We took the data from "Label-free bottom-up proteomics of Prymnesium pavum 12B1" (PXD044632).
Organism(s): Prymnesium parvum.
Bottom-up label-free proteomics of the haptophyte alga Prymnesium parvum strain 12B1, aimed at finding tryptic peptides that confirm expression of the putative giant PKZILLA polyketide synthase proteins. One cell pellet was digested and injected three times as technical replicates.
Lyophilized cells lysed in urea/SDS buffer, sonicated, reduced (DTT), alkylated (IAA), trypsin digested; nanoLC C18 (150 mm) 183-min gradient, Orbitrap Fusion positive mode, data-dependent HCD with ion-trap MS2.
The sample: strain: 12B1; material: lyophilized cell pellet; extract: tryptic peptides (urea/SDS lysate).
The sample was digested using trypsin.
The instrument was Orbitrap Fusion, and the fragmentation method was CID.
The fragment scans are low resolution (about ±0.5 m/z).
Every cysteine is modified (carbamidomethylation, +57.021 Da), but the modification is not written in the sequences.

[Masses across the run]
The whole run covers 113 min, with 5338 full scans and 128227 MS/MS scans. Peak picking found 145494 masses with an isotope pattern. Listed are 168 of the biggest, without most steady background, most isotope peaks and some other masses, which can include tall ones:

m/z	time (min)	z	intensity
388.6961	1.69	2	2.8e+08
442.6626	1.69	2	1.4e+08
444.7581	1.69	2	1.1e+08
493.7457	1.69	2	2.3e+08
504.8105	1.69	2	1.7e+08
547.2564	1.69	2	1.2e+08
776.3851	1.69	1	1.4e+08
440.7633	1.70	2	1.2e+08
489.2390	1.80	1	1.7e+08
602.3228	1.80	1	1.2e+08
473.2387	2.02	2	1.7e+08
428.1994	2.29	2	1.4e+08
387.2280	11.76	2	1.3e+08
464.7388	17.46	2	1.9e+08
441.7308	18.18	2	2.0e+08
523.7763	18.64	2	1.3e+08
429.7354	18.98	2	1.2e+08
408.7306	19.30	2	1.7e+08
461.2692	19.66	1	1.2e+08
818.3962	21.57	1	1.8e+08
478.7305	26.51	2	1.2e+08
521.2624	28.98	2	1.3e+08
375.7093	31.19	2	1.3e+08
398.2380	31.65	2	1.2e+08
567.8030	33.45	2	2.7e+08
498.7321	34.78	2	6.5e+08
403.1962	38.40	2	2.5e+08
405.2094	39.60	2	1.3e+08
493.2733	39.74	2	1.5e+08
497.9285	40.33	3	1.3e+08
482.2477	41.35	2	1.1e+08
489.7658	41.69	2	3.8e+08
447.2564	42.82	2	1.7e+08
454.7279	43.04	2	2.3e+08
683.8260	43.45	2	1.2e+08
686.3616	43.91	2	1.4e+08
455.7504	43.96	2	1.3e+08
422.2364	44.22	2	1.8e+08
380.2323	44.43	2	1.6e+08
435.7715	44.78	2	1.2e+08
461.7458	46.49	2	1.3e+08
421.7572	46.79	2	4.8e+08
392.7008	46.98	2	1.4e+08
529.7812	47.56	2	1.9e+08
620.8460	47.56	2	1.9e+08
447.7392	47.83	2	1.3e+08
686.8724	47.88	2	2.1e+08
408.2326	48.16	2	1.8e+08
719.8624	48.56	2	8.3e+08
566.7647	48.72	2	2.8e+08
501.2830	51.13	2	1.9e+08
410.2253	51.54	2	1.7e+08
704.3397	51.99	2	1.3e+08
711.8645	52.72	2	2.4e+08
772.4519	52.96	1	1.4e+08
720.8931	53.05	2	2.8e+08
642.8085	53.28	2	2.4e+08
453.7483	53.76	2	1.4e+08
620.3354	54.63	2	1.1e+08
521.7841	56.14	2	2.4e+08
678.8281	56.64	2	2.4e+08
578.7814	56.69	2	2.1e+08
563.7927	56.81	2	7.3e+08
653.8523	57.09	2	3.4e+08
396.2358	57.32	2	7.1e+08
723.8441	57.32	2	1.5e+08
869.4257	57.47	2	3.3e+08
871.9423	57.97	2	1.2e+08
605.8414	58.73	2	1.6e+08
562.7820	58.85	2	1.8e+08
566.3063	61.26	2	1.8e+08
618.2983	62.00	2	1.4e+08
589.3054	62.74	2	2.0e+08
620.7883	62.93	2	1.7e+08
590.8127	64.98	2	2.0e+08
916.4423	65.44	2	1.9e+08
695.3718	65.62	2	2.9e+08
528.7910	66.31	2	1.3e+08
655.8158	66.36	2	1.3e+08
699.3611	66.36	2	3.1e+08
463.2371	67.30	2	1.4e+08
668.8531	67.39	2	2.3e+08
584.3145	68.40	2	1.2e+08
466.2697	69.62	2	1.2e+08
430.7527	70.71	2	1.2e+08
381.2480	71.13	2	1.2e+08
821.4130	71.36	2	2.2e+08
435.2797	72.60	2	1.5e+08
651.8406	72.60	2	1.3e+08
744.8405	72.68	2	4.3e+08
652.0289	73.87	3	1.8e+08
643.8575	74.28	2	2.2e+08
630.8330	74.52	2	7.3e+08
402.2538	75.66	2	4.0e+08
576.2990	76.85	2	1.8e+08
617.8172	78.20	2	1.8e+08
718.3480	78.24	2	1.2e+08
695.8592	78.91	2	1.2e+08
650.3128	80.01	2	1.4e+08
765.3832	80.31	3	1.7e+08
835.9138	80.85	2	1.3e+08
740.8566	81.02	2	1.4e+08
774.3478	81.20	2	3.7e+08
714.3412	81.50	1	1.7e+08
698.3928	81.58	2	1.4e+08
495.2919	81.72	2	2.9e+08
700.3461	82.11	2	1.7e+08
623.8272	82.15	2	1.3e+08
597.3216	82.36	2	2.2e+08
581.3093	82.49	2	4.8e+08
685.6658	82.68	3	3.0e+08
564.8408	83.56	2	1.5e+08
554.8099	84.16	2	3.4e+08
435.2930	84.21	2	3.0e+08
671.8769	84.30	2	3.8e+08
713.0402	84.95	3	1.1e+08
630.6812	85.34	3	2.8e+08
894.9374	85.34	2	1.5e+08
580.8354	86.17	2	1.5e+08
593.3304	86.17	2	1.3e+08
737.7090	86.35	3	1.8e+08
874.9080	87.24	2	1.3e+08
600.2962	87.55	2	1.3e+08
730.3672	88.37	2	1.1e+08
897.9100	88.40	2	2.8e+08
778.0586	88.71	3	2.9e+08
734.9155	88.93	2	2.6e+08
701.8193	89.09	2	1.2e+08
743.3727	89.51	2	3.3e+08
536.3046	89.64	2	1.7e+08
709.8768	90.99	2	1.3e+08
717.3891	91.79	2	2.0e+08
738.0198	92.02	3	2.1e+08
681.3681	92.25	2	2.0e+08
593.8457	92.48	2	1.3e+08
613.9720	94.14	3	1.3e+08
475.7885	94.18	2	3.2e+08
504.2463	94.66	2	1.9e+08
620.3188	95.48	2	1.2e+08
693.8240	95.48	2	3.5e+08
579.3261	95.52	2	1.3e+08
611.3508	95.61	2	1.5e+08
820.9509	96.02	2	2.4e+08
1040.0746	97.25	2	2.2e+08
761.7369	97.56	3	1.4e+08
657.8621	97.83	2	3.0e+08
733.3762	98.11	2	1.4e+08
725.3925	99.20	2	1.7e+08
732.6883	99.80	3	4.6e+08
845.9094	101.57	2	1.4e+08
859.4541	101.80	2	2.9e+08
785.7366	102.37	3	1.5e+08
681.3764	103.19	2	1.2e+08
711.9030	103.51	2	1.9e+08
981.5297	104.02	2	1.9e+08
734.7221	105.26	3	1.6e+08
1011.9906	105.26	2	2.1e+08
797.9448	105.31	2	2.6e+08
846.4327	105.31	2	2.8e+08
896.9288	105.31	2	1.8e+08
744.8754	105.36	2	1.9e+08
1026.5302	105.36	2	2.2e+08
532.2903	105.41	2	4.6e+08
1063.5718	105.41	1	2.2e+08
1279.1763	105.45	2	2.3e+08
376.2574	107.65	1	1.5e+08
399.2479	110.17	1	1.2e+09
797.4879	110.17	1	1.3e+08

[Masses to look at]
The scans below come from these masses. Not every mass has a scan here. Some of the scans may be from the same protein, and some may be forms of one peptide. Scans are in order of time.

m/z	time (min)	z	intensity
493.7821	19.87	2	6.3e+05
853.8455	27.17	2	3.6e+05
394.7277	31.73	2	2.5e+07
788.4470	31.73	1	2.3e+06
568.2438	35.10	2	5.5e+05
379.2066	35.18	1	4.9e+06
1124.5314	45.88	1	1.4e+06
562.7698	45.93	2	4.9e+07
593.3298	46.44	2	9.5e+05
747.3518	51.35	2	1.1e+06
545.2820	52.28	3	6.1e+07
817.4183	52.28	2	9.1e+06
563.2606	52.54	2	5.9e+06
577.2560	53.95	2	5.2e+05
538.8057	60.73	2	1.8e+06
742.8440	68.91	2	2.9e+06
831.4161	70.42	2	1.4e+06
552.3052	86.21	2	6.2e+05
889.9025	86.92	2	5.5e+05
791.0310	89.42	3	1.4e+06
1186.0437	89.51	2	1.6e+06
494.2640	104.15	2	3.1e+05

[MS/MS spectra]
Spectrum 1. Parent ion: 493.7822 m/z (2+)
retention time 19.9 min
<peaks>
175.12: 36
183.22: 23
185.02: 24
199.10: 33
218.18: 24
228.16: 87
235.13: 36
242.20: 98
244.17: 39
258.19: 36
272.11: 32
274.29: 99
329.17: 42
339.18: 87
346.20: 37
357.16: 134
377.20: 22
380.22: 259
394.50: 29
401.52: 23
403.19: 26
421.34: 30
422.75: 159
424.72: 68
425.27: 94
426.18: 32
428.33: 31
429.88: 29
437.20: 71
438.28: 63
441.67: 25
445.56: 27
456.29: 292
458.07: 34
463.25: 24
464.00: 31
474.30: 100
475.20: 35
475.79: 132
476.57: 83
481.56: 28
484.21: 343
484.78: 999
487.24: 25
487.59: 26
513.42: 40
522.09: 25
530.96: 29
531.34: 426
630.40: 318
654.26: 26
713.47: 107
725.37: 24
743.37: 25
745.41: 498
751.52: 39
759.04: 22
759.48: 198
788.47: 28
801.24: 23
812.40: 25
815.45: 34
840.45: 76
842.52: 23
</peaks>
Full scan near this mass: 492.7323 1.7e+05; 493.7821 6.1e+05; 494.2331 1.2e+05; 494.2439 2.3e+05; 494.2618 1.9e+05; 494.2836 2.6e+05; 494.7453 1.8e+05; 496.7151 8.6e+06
Assigned peaks:
- y2, 218.18
- b3, 244.17
- b4-H2O, 339.18
- y3, 346.20
- b4, 357.16
- y8(2+), 422.75
- a5, 428.33
- b5 or y4-H2O, 456.29
- y4, 474.30
- y4 13C, 475.20
- parent-H2O(2+), 484.78
- b6, 513.42
- y5, 531.34
- y6, 630.40
- b8-H2O, 751.52
- b9, 840.45
Peptide call: AATLVGQQAK
Estimated confidence: 0.99

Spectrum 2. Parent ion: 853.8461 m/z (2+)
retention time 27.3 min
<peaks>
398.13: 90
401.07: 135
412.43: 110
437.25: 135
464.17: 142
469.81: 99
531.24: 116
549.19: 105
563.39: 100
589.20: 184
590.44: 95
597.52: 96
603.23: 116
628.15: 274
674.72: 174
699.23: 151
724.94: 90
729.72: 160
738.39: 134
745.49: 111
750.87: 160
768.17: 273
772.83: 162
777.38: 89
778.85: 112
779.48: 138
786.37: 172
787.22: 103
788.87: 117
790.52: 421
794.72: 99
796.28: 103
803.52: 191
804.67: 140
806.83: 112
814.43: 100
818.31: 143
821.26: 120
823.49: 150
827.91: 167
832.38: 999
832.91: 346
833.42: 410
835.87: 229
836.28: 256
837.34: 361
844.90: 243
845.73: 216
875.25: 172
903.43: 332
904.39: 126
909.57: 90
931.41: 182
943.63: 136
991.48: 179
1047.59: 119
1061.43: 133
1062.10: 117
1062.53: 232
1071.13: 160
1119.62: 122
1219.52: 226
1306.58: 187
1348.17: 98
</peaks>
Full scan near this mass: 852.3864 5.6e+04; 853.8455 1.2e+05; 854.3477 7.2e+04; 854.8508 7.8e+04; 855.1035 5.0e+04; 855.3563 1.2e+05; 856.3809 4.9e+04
Assigned peaks:
- y10(2+), 531.24
- b7-H2O, 628.15
- b8-H2O, 699.23
- b9-H2O, 786.37
- b9-H2O 13C, 787.22
- y7, 832.38
- parent-H2O(2+), 844.90
- y8, 903.43
- y8 13C, 904.39
- y10, 1061.43
- y12, 1219.52
- b14, 1306.58
Peptide call: DGGEEGTASAPSSCPER
Estimated confidence: 0.99

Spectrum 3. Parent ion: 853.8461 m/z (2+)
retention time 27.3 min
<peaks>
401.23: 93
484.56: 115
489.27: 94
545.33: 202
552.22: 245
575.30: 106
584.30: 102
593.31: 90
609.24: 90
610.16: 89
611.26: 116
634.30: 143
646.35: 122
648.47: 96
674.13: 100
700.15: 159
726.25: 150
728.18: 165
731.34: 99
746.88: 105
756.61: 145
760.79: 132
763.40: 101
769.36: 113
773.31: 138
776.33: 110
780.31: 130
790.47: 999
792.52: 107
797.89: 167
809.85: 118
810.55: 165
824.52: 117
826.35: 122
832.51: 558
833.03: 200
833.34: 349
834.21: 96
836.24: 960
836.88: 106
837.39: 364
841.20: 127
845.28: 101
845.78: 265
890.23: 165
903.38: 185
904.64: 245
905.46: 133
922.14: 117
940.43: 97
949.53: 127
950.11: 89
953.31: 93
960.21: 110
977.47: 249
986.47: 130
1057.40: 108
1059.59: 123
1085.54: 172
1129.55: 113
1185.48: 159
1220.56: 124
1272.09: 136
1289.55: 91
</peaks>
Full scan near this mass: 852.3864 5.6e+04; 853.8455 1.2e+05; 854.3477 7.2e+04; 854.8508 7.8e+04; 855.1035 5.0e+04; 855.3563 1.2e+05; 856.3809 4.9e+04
Assigned peaks:
- y3, 401.23
- b6, 545.33
- b7, 646.35
- y5, 648.47
- y7, 832.51
- parent-H2O(2+), 845.28
- y8, 903.38
- b12, 1059.59
Peptide call: DGGEEGTASAPSSCPER
Estimated confidence: 0.90

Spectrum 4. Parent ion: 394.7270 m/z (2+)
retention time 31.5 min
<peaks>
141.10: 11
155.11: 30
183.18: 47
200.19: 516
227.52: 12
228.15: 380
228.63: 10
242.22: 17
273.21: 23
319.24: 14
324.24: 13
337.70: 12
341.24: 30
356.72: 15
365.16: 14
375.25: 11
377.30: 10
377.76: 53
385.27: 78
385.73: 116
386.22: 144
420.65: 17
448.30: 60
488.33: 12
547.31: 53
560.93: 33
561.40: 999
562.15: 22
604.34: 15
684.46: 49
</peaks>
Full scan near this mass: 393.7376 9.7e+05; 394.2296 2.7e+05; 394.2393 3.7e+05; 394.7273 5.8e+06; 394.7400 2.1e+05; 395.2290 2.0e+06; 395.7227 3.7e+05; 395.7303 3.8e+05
Assigned peaks:
- a2, 200.19
- b2, 228.15
- y3, 319.24
- b3, 341.24
- parent-H2O(2+), 385.73
- y4, 448.30
- y5, 561.40
Peptide call: NILEATK
Estimated confidence: 0.90

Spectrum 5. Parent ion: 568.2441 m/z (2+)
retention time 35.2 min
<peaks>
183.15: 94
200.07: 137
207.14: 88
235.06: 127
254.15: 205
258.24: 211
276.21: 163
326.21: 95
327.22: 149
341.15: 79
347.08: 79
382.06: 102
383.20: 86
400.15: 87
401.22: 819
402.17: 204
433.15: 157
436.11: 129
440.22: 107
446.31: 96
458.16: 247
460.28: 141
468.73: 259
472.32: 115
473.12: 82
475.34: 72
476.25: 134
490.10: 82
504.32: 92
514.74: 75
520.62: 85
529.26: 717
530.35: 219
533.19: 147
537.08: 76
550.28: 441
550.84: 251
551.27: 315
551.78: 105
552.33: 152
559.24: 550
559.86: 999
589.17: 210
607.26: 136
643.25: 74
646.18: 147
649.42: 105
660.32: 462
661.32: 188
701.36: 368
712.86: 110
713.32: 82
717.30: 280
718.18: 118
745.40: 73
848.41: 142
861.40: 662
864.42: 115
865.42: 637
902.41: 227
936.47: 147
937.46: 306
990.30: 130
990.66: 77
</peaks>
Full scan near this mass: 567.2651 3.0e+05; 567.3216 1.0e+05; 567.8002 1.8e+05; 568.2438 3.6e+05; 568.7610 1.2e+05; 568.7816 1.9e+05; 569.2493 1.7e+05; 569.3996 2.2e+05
Assigned peaks:
- b4-H2O, 327.22
- y3, 401.22
- y3 13C, 402.17
- b5-H2O, 458.16
- y9(2+), 460.28
- y4, 472.32
- b5, 476.25
- y5, 529.26
- y5 13C, 530.35
- parent-H2O(2+), 559.24
- b6-H2O, 589.17
- b6, 607.26
- y6-NH3, 643.25
- b7-H2O, 646.18
- y6, 660.32
- y6 13C, 661.32
- b8-H2O, 717.30
- b8-H2O 13C, 718.18
- y8, 848.41
- y9-NH3, 902.41
Peptide call: ESAGMMGAPER
Estimated confidence: 0.99

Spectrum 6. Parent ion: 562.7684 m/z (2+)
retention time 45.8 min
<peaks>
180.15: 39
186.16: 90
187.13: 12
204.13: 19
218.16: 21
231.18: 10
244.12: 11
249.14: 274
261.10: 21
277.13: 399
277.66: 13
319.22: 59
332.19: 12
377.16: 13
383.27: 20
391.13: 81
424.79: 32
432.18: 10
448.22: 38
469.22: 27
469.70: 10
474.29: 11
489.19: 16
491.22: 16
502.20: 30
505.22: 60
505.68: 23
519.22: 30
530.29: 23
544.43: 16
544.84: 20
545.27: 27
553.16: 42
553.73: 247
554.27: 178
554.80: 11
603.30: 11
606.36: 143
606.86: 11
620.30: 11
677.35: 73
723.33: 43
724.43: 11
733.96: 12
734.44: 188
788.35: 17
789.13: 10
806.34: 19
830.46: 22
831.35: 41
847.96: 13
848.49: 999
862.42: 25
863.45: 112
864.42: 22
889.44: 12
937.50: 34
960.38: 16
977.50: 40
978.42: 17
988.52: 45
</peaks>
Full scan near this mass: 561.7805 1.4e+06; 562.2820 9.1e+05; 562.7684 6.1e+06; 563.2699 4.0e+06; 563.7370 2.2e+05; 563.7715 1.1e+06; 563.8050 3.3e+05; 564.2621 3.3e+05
Assigned peaks:
- y2, 218.16
- a2, 249.14
- b2, 277.13
- y3, 319.22
- b3, 391.13
- y8(2+), 424.79
- b4, 448.22
- b5-NH3, 502.20
- y4, 505.22
- b5, 519.22
- parent-H2O(2+), 553.73
- y5, 606.36
- y6, 677.35
- y7, 734.44
- y8-H2O, 830.46
- y8-NH3, 831.35
- y8, 848.49
- y9, 977.50
Peptide call: FENGATWTAK
Estimated confidence: 0.99

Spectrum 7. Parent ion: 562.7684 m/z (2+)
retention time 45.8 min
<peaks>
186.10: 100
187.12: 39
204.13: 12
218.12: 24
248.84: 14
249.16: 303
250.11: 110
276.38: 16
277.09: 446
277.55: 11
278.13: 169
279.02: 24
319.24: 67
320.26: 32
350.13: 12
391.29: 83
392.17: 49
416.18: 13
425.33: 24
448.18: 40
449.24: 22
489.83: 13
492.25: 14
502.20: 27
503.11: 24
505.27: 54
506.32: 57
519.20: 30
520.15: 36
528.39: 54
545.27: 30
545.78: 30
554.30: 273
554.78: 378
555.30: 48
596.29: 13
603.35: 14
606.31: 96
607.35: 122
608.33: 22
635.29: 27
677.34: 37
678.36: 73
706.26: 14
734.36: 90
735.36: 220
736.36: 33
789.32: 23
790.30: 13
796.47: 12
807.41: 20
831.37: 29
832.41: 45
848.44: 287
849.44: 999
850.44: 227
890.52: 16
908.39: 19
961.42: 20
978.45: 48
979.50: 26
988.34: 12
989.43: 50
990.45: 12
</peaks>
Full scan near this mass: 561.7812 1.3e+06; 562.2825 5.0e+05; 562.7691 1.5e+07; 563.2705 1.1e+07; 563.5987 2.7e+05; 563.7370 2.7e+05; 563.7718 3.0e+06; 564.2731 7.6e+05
The same precursor as scan 6 and at about the same time. Recurring here: that scan's b5, y2, y3, y4, y5, y6, y7 and y8.
Assigned peaks:
- y2, 218.12
- a2, 249.16
- b2, 277.09
- y3, 319.24
- b3, 391.29
- b4, 448.18
- b5-NH3, 502.20
- y4, 505.27
- b5, 519.20
- y5, 606.31
- y6, 677.34
- y7, 734.36
- b7-NH3, 789.32
- b7-NH3 13C, 790.30
- y8-NH3, 831.37
- y8, 848.44
- b9-NH3, 961.42
- b9, 978.45
- b9 13C, 979.50
Peptide call: FENGATWTAK
Estimated confidence: 0.99

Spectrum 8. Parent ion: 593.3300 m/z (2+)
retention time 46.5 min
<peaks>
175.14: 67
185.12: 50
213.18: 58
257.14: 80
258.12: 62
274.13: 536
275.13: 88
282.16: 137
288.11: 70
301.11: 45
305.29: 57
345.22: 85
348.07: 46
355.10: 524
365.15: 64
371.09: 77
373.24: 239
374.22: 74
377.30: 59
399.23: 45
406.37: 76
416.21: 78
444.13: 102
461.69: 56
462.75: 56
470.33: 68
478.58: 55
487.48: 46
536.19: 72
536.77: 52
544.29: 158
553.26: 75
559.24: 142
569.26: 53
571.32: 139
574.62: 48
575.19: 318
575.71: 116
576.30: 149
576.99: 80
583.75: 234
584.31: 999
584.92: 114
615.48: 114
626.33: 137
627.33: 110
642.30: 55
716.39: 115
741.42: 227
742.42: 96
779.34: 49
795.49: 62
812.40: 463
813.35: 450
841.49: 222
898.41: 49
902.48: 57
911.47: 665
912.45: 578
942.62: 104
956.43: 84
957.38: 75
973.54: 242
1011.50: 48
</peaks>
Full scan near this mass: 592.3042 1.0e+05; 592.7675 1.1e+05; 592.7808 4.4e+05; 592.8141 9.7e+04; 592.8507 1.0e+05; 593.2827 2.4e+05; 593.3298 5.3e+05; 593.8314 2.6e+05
Assigned peaks:
- y1, 175.14
- a2, 185.12
- b2, 213.18
- y2, 288.11
- y3, 416.21
- b5, 470.33
- y4, 544.29
- b6-H2O, 553.26
- b6, 571.32
- parent-H2O(2+), 584.31
- y5, 615.48
- b7, 642.30
- y6, 716.39
- b9, 898.41
- y8, 902.48
- y9-NH3, 956.43
- y9, 973.54
- b10, 1011.50
Peptide call: VLADATAQQLR
Estimated confidence: 0.99

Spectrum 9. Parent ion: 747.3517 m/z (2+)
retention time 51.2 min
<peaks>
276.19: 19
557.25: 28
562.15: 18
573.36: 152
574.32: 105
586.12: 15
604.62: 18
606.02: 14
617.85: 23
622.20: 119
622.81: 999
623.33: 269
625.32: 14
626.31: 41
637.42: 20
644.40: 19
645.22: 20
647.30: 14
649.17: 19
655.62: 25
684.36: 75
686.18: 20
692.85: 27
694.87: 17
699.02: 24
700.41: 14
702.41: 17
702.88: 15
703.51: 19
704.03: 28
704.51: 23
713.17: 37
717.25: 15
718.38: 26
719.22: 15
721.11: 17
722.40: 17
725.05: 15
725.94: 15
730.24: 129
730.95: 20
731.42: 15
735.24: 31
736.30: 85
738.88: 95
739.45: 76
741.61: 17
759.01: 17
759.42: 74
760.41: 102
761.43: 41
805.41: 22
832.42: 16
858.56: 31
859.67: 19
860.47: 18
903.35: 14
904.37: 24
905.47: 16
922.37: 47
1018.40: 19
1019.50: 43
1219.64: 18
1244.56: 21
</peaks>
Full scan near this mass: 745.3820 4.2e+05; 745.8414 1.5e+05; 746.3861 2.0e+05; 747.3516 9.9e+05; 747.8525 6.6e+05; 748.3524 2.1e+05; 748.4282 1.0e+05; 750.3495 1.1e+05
Assigned peaks:
- y5, 573.36
- y11(2+), 622.20
- y6-H2O, 684.36
- y12(2+), 704.03
- b6-NH3, 718.38
- b6-NH3 13C, 719.22
- b6, 735.24
- y7, 759.42
- y8, 858.56
- y8 13C, 859.67
- b8-NH3, 904.37
- b8-NH3 13C, 905.47
Peptide call: SYPQCVGEPTVTR
Estimated confidence: 0.99

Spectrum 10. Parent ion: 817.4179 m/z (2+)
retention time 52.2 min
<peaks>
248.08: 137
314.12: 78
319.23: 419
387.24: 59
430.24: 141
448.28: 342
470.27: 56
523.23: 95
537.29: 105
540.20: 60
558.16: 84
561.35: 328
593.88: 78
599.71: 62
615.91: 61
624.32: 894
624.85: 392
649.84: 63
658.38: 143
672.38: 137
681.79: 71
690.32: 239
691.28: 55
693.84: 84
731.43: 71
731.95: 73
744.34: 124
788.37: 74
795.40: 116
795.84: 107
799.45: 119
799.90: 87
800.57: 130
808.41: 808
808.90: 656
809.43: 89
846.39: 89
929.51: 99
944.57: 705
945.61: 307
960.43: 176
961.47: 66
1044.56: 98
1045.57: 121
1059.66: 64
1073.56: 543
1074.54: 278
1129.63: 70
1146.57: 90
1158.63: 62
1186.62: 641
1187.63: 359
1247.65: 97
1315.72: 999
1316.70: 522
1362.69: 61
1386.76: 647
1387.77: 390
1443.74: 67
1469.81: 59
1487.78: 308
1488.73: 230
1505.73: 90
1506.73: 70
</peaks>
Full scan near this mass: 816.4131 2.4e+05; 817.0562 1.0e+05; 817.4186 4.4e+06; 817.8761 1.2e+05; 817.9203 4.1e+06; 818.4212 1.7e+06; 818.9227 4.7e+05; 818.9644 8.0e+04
Against scan 4, this peptide measures about 845.38 Da heavier. The peaks in common include that scan's y3, y4 and y5. Shifted by that mass: scan 4's b2 to 1073.56 (b10 here), b3 to 1186.62 (b11 here).
Assigned peaks:
- y2, 248.08
- y3, 319.23
- b4, 387.24
- y4-H2O, 430.24
- y4, 448.28
- b5-H2O, 470.27
- b10(2+), 537.29
- y5, 561.35
- b11(2+), 593.88
- y11(2+), 624.32
- b12(2+), 658.38
- b7-H2O, 672.38
- y12(2+), 681.79
- b7, 690.32
- b7 13C, 691.28
- b13(2+), 693.84
- y13(2+), 731.43
- b14(2+), 744.34
- y7, 788.37
- parent-H2O(2+), 808.41
- b8, 846.39
- y8, 944.57
- y8 13C, 945.61
- b9, 960.43
- b9 13C, 961.47
- a10, 1045.57
- y9, 1059.66
- b10, 1073.56
- b10 13C, 1074.54
- y10-NH3, 1129.63
- y10, 1146.57
- a11, 1158.63
- b11, 1186.62
- b11 13C, 1187.63
- y11, 1247.65
- b12, 1315.72
- b12 13C, 1316.70
- y12, 1362.69
- b13, 1386.76
- b13 13C, 1387.77
- y13-H2O, 1443.74
- b14-H2O, 1469.81
- b14, 1487.78
- b14 13C, 1488.73
Peptide call: ATVDTSDRNILEATK
Estimated confidence: 0.99

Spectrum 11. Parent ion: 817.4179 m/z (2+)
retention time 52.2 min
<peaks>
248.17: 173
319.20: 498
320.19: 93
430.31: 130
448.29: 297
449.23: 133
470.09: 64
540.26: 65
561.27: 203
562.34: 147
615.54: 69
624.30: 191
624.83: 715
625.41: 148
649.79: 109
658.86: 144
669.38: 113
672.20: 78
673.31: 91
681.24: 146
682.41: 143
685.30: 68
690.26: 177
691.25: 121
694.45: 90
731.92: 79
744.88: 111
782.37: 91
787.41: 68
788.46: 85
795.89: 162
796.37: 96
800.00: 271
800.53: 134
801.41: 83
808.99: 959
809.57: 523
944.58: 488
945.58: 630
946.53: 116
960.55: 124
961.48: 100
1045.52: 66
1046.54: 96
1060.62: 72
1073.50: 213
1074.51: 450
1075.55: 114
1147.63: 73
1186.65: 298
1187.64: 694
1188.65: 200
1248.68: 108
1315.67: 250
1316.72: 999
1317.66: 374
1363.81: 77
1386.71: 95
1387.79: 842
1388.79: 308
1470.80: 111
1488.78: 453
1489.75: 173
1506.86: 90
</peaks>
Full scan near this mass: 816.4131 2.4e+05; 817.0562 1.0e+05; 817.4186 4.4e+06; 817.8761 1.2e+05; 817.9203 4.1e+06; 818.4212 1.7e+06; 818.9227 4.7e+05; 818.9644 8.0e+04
Same precursor as scan 10 and at about the same time. Recurring here: that scan's b12, b13, y2, y3, y4, y5, y7 and y8.
Assigned peaks:
- y2, 248.17
- y3, 319.20
- y4-H2O, 430.31
- y4, 448.29
- b5-H2O, 470.09
- y5, 561.27
- y11-H2O(2+), 615.54
- y11(2+), 624.83
- b7-H2O, 672.20
- b7, 690.26
- y14(2+), 782.37
- y7, 788.46
- y8, 944.58
- b9, 960.55
- a10, 1045.52
- b10, 1073.50
- b11, 1186.65
- b12, 1315.67
- b13, 1386.71
- b14-NH3, 1470.80
Peptide call: ATVDTSDRNILEATK
Estimated confidence: 0.99

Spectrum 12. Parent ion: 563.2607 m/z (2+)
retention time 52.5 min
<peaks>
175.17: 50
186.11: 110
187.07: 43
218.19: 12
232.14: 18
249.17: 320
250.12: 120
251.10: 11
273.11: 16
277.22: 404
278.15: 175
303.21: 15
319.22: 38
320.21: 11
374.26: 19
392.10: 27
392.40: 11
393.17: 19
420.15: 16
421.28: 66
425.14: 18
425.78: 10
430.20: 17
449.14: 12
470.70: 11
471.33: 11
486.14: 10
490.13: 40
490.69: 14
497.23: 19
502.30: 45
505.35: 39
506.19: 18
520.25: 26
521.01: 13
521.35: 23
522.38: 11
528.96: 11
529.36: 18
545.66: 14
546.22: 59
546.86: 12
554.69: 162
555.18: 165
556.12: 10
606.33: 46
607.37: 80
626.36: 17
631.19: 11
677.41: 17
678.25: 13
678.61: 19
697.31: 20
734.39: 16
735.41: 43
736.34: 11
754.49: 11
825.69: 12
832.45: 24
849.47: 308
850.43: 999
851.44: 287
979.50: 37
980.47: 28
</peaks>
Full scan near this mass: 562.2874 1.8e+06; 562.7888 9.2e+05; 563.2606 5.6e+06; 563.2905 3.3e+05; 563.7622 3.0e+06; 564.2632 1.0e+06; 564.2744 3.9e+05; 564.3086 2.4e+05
Compared with scan 6, the neutral mass is about 0.98 Da heavier. The peaks in common include scan 6's b2, y3, y4 and y5.
Assigned peaks:
- a2, 249.17
- b2, 277.22
- y3, 319.22
- b3, 392.10
- a4, 421.28
- b5-H2O, 502.30
- y4, 505.35
- b5, 520.25
- parent-NH3(2+), 555.18
- y5, 606.33
- y8-NH3, 832.45
- y8, 849.47
- b9, 979.50
- b9 13C, 980.47
Peptide call: FEN(deam)GATWTAK
Estimated confidence: 0.98

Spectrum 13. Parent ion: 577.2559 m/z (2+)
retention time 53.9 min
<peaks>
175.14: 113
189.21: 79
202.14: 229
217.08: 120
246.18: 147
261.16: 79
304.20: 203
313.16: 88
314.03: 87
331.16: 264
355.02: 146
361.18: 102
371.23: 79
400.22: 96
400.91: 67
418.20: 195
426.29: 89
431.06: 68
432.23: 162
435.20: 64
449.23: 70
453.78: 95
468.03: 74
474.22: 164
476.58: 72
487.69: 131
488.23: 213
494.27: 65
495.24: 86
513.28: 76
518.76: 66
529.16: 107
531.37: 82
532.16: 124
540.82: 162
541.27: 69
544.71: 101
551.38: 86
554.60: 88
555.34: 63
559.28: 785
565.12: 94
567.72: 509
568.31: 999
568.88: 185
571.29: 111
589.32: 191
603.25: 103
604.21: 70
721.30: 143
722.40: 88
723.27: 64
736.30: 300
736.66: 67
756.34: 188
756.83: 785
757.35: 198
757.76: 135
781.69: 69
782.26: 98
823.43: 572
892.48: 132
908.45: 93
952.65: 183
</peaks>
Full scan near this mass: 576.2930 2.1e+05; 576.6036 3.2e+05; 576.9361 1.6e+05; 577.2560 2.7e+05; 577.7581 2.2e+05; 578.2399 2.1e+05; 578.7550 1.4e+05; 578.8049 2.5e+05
Assigned peaks:
- y1, 175.14
- b2, 202.14
- y2, 246.18
- b3-H2O, 313.16
- b3, 331.16
- y3, 361.18
- b4-H2O, 400.22
- b4, 418.20
- y4, 474.22
- b5, 565.12
- parent-H2O(2+), 568.31
- y5-H2O, 571.29
- y5, 589.32
- y6, 736.30
- y7, 823.43
- b8, 908.45
Peptide call: NSESFDLDAR
Estimated confidence: 0.99

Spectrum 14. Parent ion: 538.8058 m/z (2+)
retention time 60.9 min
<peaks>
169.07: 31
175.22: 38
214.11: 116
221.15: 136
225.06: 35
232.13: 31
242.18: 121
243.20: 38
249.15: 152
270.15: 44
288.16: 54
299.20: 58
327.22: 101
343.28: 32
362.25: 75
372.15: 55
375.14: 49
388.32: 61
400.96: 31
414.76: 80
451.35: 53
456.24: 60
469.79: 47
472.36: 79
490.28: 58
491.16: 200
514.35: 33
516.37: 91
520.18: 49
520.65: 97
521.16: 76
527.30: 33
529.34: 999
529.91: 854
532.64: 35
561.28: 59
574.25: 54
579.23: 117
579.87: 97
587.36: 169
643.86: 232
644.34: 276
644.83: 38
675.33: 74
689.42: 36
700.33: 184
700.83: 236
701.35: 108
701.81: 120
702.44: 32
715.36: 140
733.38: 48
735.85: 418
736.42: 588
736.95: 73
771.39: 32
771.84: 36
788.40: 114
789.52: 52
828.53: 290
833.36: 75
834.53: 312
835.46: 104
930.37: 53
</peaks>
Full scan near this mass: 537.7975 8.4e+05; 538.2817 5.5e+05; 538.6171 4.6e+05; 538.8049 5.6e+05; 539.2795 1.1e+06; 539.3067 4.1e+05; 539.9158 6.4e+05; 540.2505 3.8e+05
Assigned peaks:
- b4, 375.14
- y4, 472.36
- parent-H2O(2+), 529.34
- y6, 644.34
- b8, 675.33
- y7, 701.35
- y8-NH3, 771.39
- y8 or b9, 788.40
Peptide call: SSLSGTAAILR as its M+1 isotope
Estimated confidence: 0.50

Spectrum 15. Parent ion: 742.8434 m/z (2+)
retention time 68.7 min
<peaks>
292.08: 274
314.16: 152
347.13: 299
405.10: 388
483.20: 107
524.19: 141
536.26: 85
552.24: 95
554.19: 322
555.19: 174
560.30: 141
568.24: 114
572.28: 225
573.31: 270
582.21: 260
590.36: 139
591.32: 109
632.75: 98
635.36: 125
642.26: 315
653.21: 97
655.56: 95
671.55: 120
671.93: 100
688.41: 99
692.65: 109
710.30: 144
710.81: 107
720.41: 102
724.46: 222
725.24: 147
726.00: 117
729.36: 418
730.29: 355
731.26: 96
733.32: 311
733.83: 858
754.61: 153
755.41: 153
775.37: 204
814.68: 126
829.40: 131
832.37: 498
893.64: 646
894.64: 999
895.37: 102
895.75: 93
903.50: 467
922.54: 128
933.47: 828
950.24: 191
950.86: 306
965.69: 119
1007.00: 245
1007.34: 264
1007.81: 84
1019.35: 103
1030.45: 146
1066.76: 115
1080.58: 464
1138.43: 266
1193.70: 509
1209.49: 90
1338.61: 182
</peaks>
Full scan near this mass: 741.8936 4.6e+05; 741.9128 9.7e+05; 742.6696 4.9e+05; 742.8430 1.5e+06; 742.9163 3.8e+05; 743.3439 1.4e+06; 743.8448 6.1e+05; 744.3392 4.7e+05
Assigned peaks:
- b2, 292.08
- y3, 347.13
- b3, 405.10
- a4, 524.19
- b4, 552.24
- y5, 560.30
- b5, 653.21
- y6, 688.41
- b6, 710.30
- parent-H2O(2+), 733.83
- y7, 775.37
- y8, 832.37
- y9, 933.47
- y10, 1080.58
- b10, 1138.43
- y11, 1193.70
- b11, 1209.49
- b12, 1338.61
Peptide call: MCLFTGSQNVAEK
Estimated confidence: 0.99

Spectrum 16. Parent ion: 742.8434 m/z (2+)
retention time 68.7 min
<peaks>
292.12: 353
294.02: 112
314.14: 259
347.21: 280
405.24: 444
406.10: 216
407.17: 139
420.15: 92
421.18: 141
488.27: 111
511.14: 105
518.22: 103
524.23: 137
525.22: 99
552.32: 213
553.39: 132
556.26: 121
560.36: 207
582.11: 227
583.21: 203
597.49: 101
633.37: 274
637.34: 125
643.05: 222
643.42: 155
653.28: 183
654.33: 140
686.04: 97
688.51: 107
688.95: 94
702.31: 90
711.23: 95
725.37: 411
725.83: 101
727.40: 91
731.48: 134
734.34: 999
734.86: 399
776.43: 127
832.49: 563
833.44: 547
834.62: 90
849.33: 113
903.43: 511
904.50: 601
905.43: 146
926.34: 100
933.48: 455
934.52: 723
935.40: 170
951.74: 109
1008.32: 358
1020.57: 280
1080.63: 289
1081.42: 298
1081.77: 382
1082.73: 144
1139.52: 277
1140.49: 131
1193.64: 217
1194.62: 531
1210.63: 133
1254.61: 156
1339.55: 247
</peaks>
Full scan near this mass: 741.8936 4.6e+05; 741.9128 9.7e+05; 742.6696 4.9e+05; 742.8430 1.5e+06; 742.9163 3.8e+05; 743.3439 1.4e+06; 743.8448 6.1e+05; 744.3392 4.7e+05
The same precursor as scan 15 and at about the same time. Shared peaks include that scan's b5, y3, y5, y6, y8, y9, y10 and y11.
Assigned peaks:
- b2, 292.12
- y3, 347.21
- b3, 405.24
- a4, 524.23
- b4, 552.32
- y5, 560.36
- y11(2+), 597.49
- b5, 653.28
- y6, 688.51
- parent-H2O(2+), 734.34
- y8, 832.49
- y9, 933.48
- y10, 1080.63
- y11, 1193.64
Peptide call: MCLFTGSQNVAEK
Estimated confidence: 0.99

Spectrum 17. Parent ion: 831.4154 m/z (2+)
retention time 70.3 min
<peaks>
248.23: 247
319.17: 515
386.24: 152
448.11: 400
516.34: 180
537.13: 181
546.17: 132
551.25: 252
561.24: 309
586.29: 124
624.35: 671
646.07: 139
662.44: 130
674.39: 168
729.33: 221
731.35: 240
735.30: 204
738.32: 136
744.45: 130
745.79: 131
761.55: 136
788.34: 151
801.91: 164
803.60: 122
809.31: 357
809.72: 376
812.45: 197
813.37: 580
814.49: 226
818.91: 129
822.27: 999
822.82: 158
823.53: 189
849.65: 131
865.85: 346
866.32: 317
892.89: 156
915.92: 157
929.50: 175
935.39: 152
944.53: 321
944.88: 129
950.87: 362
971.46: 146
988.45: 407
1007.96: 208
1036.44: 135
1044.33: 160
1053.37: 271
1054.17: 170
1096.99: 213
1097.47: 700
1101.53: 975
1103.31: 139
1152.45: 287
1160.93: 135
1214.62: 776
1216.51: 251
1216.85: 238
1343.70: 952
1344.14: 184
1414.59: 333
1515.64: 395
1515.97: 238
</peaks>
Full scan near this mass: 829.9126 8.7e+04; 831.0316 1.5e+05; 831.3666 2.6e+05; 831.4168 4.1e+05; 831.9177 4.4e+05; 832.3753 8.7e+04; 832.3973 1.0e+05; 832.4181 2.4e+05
Compared with scan 10, this peptide measures about 27.99 Da heavier. Shared peaks include that scan's y2, y3, y4, y5, y7, y8, y11(2+) and y13(2+). Shifted by that mass, divided by the ion's charge: scan 10's b9 to 988.45, b10 to 1101.53, b10(2+) to 551.25, b11 to 1214.62, b12 to 1343.70.
Assigned peaks:
- y2, 248.23
- y3, 319.17
- y4, 448.11
- b5, 516.34
- b10(2+), 551.25
- y5, 561.24
- y11(2+), 624.35
- y6, 674.39
- y13(2+), 731.35
- y7, 788.34
- parent-H2O(2+), 822.27
- y8, 944.53
- b9-NH3, 971.46
- b9, 988.45
- b10, 1101.53
- b11, 1214.62
- b12, 1343.70
- b13, 1414.59
- b14, 1515.64
Peptide call: (fo)-ATVDTSDRNILEATK
Estimated confidence: 0.90

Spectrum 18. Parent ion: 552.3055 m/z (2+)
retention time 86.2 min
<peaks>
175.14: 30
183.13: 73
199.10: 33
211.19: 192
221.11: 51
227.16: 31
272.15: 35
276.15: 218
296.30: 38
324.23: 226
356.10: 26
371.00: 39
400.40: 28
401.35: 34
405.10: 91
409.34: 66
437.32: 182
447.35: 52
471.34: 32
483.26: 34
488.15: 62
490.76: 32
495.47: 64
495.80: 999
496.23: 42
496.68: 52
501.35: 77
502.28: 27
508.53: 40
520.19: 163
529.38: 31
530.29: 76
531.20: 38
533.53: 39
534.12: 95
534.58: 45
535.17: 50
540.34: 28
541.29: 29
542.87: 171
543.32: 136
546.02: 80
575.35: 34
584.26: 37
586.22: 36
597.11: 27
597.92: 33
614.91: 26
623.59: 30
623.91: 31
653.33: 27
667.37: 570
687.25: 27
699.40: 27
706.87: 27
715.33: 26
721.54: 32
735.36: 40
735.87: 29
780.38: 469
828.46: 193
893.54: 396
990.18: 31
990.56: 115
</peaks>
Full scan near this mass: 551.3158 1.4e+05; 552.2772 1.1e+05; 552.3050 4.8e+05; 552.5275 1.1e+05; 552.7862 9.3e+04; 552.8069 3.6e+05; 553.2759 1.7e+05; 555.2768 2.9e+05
Assigned peaks:
- y1, 175.14
- a2, 183.13
- b2, 211.19
- y2, 276.15
- a3, 296.30
- b3, 324.23
- y3, 405.10
- a4, 409.34
- b4, 437.32
- y8(2+), 495.80
- y4, 520.19
- parent-H2O(2+), 543.32
- y5, 667.37
- b6, 699.40
- y6, 780.38
- b7, 828.46
- y7, 893.54
- y8, 990.56
Peptide call: IPILFDETR
Estimated confidence: 0.99

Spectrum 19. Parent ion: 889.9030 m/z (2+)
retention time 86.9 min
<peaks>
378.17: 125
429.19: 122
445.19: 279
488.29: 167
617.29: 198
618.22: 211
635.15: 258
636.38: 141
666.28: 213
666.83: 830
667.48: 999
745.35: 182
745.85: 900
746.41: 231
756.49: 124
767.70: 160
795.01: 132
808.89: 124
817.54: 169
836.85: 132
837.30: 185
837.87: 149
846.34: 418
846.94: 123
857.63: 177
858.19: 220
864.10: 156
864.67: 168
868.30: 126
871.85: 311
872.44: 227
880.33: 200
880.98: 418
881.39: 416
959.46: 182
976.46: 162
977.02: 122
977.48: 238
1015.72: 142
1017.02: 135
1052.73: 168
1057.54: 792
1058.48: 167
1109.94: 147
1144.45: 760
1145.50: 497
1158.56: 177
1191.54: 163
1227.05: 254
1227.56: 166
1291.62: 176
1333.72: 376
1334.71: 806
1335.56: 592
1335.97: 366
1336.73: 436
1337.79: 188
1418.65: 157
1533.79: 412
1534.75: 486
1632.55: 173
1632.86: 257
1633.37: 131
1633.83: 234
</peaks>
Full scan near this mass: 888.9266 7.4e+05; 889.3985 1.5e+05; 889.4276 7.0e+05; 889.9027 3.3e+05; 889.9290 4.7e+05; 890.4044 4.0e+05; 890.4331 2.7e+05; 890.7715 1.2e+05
Assigned peaks:
- y4 or b5, 488.29
- y5 or b6-H2O, 617.29
- b6, 635.15
- y7, 846.34
- parent-H2O(2+), 880.98
- y9, 1057.54
- y9 13C, 1058.48
- y10, 1144.45
- y10 13C, 1145.50
- y11 or b12, 1291.62
- b14, 1533.79
- b14 13C, 1534.75
- b15, 1632.86
Peptide call: EVSATFSPNDNELEVQ
Estimated confidence: 0.99

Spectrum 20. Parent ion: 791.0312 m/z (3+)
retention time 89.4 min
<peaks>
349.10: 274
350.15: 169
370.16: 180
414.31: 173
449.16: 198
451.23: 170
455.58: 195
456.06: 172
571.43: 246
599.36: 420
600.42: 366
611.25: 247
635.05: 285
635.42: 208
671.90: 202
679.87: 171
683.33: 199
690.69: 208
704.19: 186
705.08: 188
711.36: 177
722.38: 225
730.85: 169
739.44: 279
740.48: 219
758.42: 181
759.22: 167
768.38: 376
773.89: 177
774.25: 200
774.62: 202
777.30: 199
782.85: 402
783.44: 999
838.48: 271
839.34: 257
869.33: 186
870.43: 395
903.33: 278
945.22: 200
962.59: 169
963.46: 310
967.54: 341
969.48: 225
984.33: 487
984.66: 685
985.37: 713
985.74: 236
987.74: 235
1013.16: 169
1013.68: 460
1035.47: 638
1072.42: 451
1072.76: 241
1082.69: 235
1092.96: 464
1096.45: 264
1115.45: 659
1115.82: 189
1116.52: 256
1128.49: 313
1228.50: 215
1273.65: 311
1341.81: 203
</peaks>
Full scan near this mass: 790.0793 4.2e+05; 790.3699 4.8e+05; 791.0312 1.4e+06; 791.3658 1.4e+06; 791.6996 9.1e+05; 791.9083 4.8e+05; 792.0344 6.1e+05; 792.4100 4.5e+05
Assigned peaks:
- y3, 349.10
- y5, 611.25
- b6, 635.42
- b7, 722.38
- y6, 739.44
- b14-H2O(2+), 758.42
- y7, 838.48
- b17(2+), 962.59
- y8, 967.54
- y19(2+), 1072.42
Peptide call: EVSATFSPNDNELEVQYVDSK
Estimated confidence: 0.90

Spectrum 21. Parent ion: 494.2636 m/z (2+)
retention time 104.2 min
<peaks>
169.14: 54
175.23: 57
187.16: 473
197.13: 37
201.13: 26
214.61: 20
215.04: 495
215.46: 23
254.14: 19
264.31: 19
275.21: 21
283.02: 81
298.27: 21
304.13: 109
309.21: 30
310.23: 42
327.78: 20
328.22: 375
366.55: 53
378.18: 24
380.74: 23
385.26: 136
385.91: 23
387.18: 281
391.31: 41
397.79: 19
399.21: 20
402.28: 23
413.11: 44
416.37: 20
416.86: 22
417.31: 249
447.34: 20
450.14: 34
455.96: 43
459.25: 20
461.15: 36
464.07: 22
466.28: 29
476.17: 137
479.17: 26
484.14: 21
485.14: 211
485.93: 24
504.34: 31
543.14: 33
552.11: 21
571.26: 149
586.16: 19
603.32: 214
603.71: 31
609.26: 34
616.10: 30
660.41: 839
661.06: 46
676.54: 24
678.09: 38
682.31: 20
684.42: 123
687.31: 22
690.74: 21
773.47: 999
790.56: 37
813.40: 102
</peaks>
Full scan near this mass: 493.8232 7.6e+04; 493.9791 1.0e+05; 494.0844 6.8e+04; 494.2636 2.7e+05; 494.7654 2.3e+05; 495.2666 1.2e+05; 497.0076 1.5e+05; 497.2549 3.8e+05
Assigned peaks:
- y1, 175.23
- a2, 187.16
- b2-H2O, 197.13
- b2, 215.04
- y2, 304.13
- b3-H2O, 310.23
- b3, 328.22
- b4, 385.26
- y6(2+), 387.18
- y3, 417.31
- parent-H2O(2+), 485.14
- b5, 571.26
- y4, 603.32
- y5, 660.41
- b6, 684.42
- y6, 773.47
- b7, 813.40
Peptide call: DVLGWLER
Estimated confidence: 0.99

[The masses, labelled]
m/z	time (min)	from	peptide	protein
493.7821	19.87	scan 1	AATLVGQQAK	Protein-glucosylgalactosylhydroxylysine glucosidase (A0AB34JCC8)
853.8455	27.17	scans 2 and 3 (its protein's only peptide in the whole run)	DGGEEGTASAPSSCPER	Peptide-O-fucosyltransferase 1 (A0AB34J9R3) (rests on one peptide)
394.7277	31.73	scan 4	NILEATK	Uncharacterized protein (A0AB34K2I1)
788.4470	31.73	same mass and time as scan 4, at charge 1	NILEATK	Uncharacterized protein (A0AB34K2I1)
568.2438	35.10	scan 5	ESAGMMGAPER	MIF4G domain-containing protein (A0AB34J936)
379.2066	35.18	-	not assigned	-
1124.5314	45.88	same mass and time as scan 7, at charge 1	FENGATWTAK	Uncharacterized protein (A0AB34K2I1)
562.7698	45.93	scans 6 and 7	FENGATWTAK	Uncharacterized protein (A0AB34K2I1)
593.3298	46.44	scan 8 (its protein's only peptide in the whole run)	VLADATAQQLR	Transmembrane protein (A0AB34JXG2) (rests on one peptide)
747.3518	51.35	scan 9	SYPQCVGEPTVTR	Aldehyde dehydrogenase domain-containing protein (A0AB34K401)
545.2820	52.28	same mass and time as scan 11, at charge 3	ATVDTSDRNILEATK	Uncharacterized protein (A0AB34K2I1)
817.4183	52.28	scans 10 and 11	ATVDTSDRNILEATK	Uncharacterized protein (A0AB34K2I1)
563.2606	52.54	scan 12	FEN(deam)GATWTAK	Uncharacterized protein (A0AB34K2I1)
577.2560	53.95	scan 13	NSESFDLDAR	MIF4G domain-containing protein (A0AB34J936)
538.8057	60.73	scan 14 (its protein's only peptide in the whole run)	SSLSGTAAILR as its M+1 isotope (uncertain)	Peptide-O-fucosyltransferase 1 (A0AB34J9R3), if the peptide is right (rests on one peptide)
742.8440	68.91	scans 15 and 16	MCLFTGSQNVAEK	Aldehyde dehydrogenase domain-containing protein (A0AB34K401)
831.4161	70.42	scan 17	(fo)-ATVDTSDRNILEATK	Uncharacterized protein (A0AB34K2I1)
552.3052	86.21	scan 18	IPILFDETR	Protein-glucosylgalactosylhydroxylysine glucosidase (A0AB34JCC8)
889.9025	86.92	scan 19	EVSATFSPNDNELEVQ	Uncharacterized protein (A0AB34K2I1)
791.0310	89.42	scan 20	EVSATFSPNDNELEVQYVDSK	Uncharacterized protein (A0AB34K2I1)
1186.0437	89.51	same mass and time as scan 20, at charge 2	EVSATFSPNDNELEVQYVDSK	Uncharacterized protein (A0AB34K2I1)
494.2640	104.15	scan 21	DVLGWLER	MIF4G domain-containing protein (A0AB34J936)

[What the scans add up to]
- Scans 1 and 18: 2 peptides of Protein-glucosylgalactosylhydroxylysine glucosidase (AB1Y20_003114, A0AB34JCC8). These scans cover residues 508-517 and 527-535 of its 746 residues.
- Scans 4, 6, 7, 10, 11, 12, 17, 19 and 20: 5 peptides of Uncharacterized protein (AB1Y20_008974, A0AB34K2I1). These scans cover residues 191-236 of its 245 residues.
- Scans 5, 13 and 21: 3 peptides of MIF4G domain-containing protein (AB1Y20_003917, A0AB34J936). These scans cover residues 305-315, 456-465 and 539-546 of its 796 residues.
- Scans 9, 15 and 16: 2 peptides of Aldehyde dehydrogenase domain-containing protein (AB1Y20_010125, A0AB34K401). These scans cover residues 133-145 and 261-273 of its 539 residues.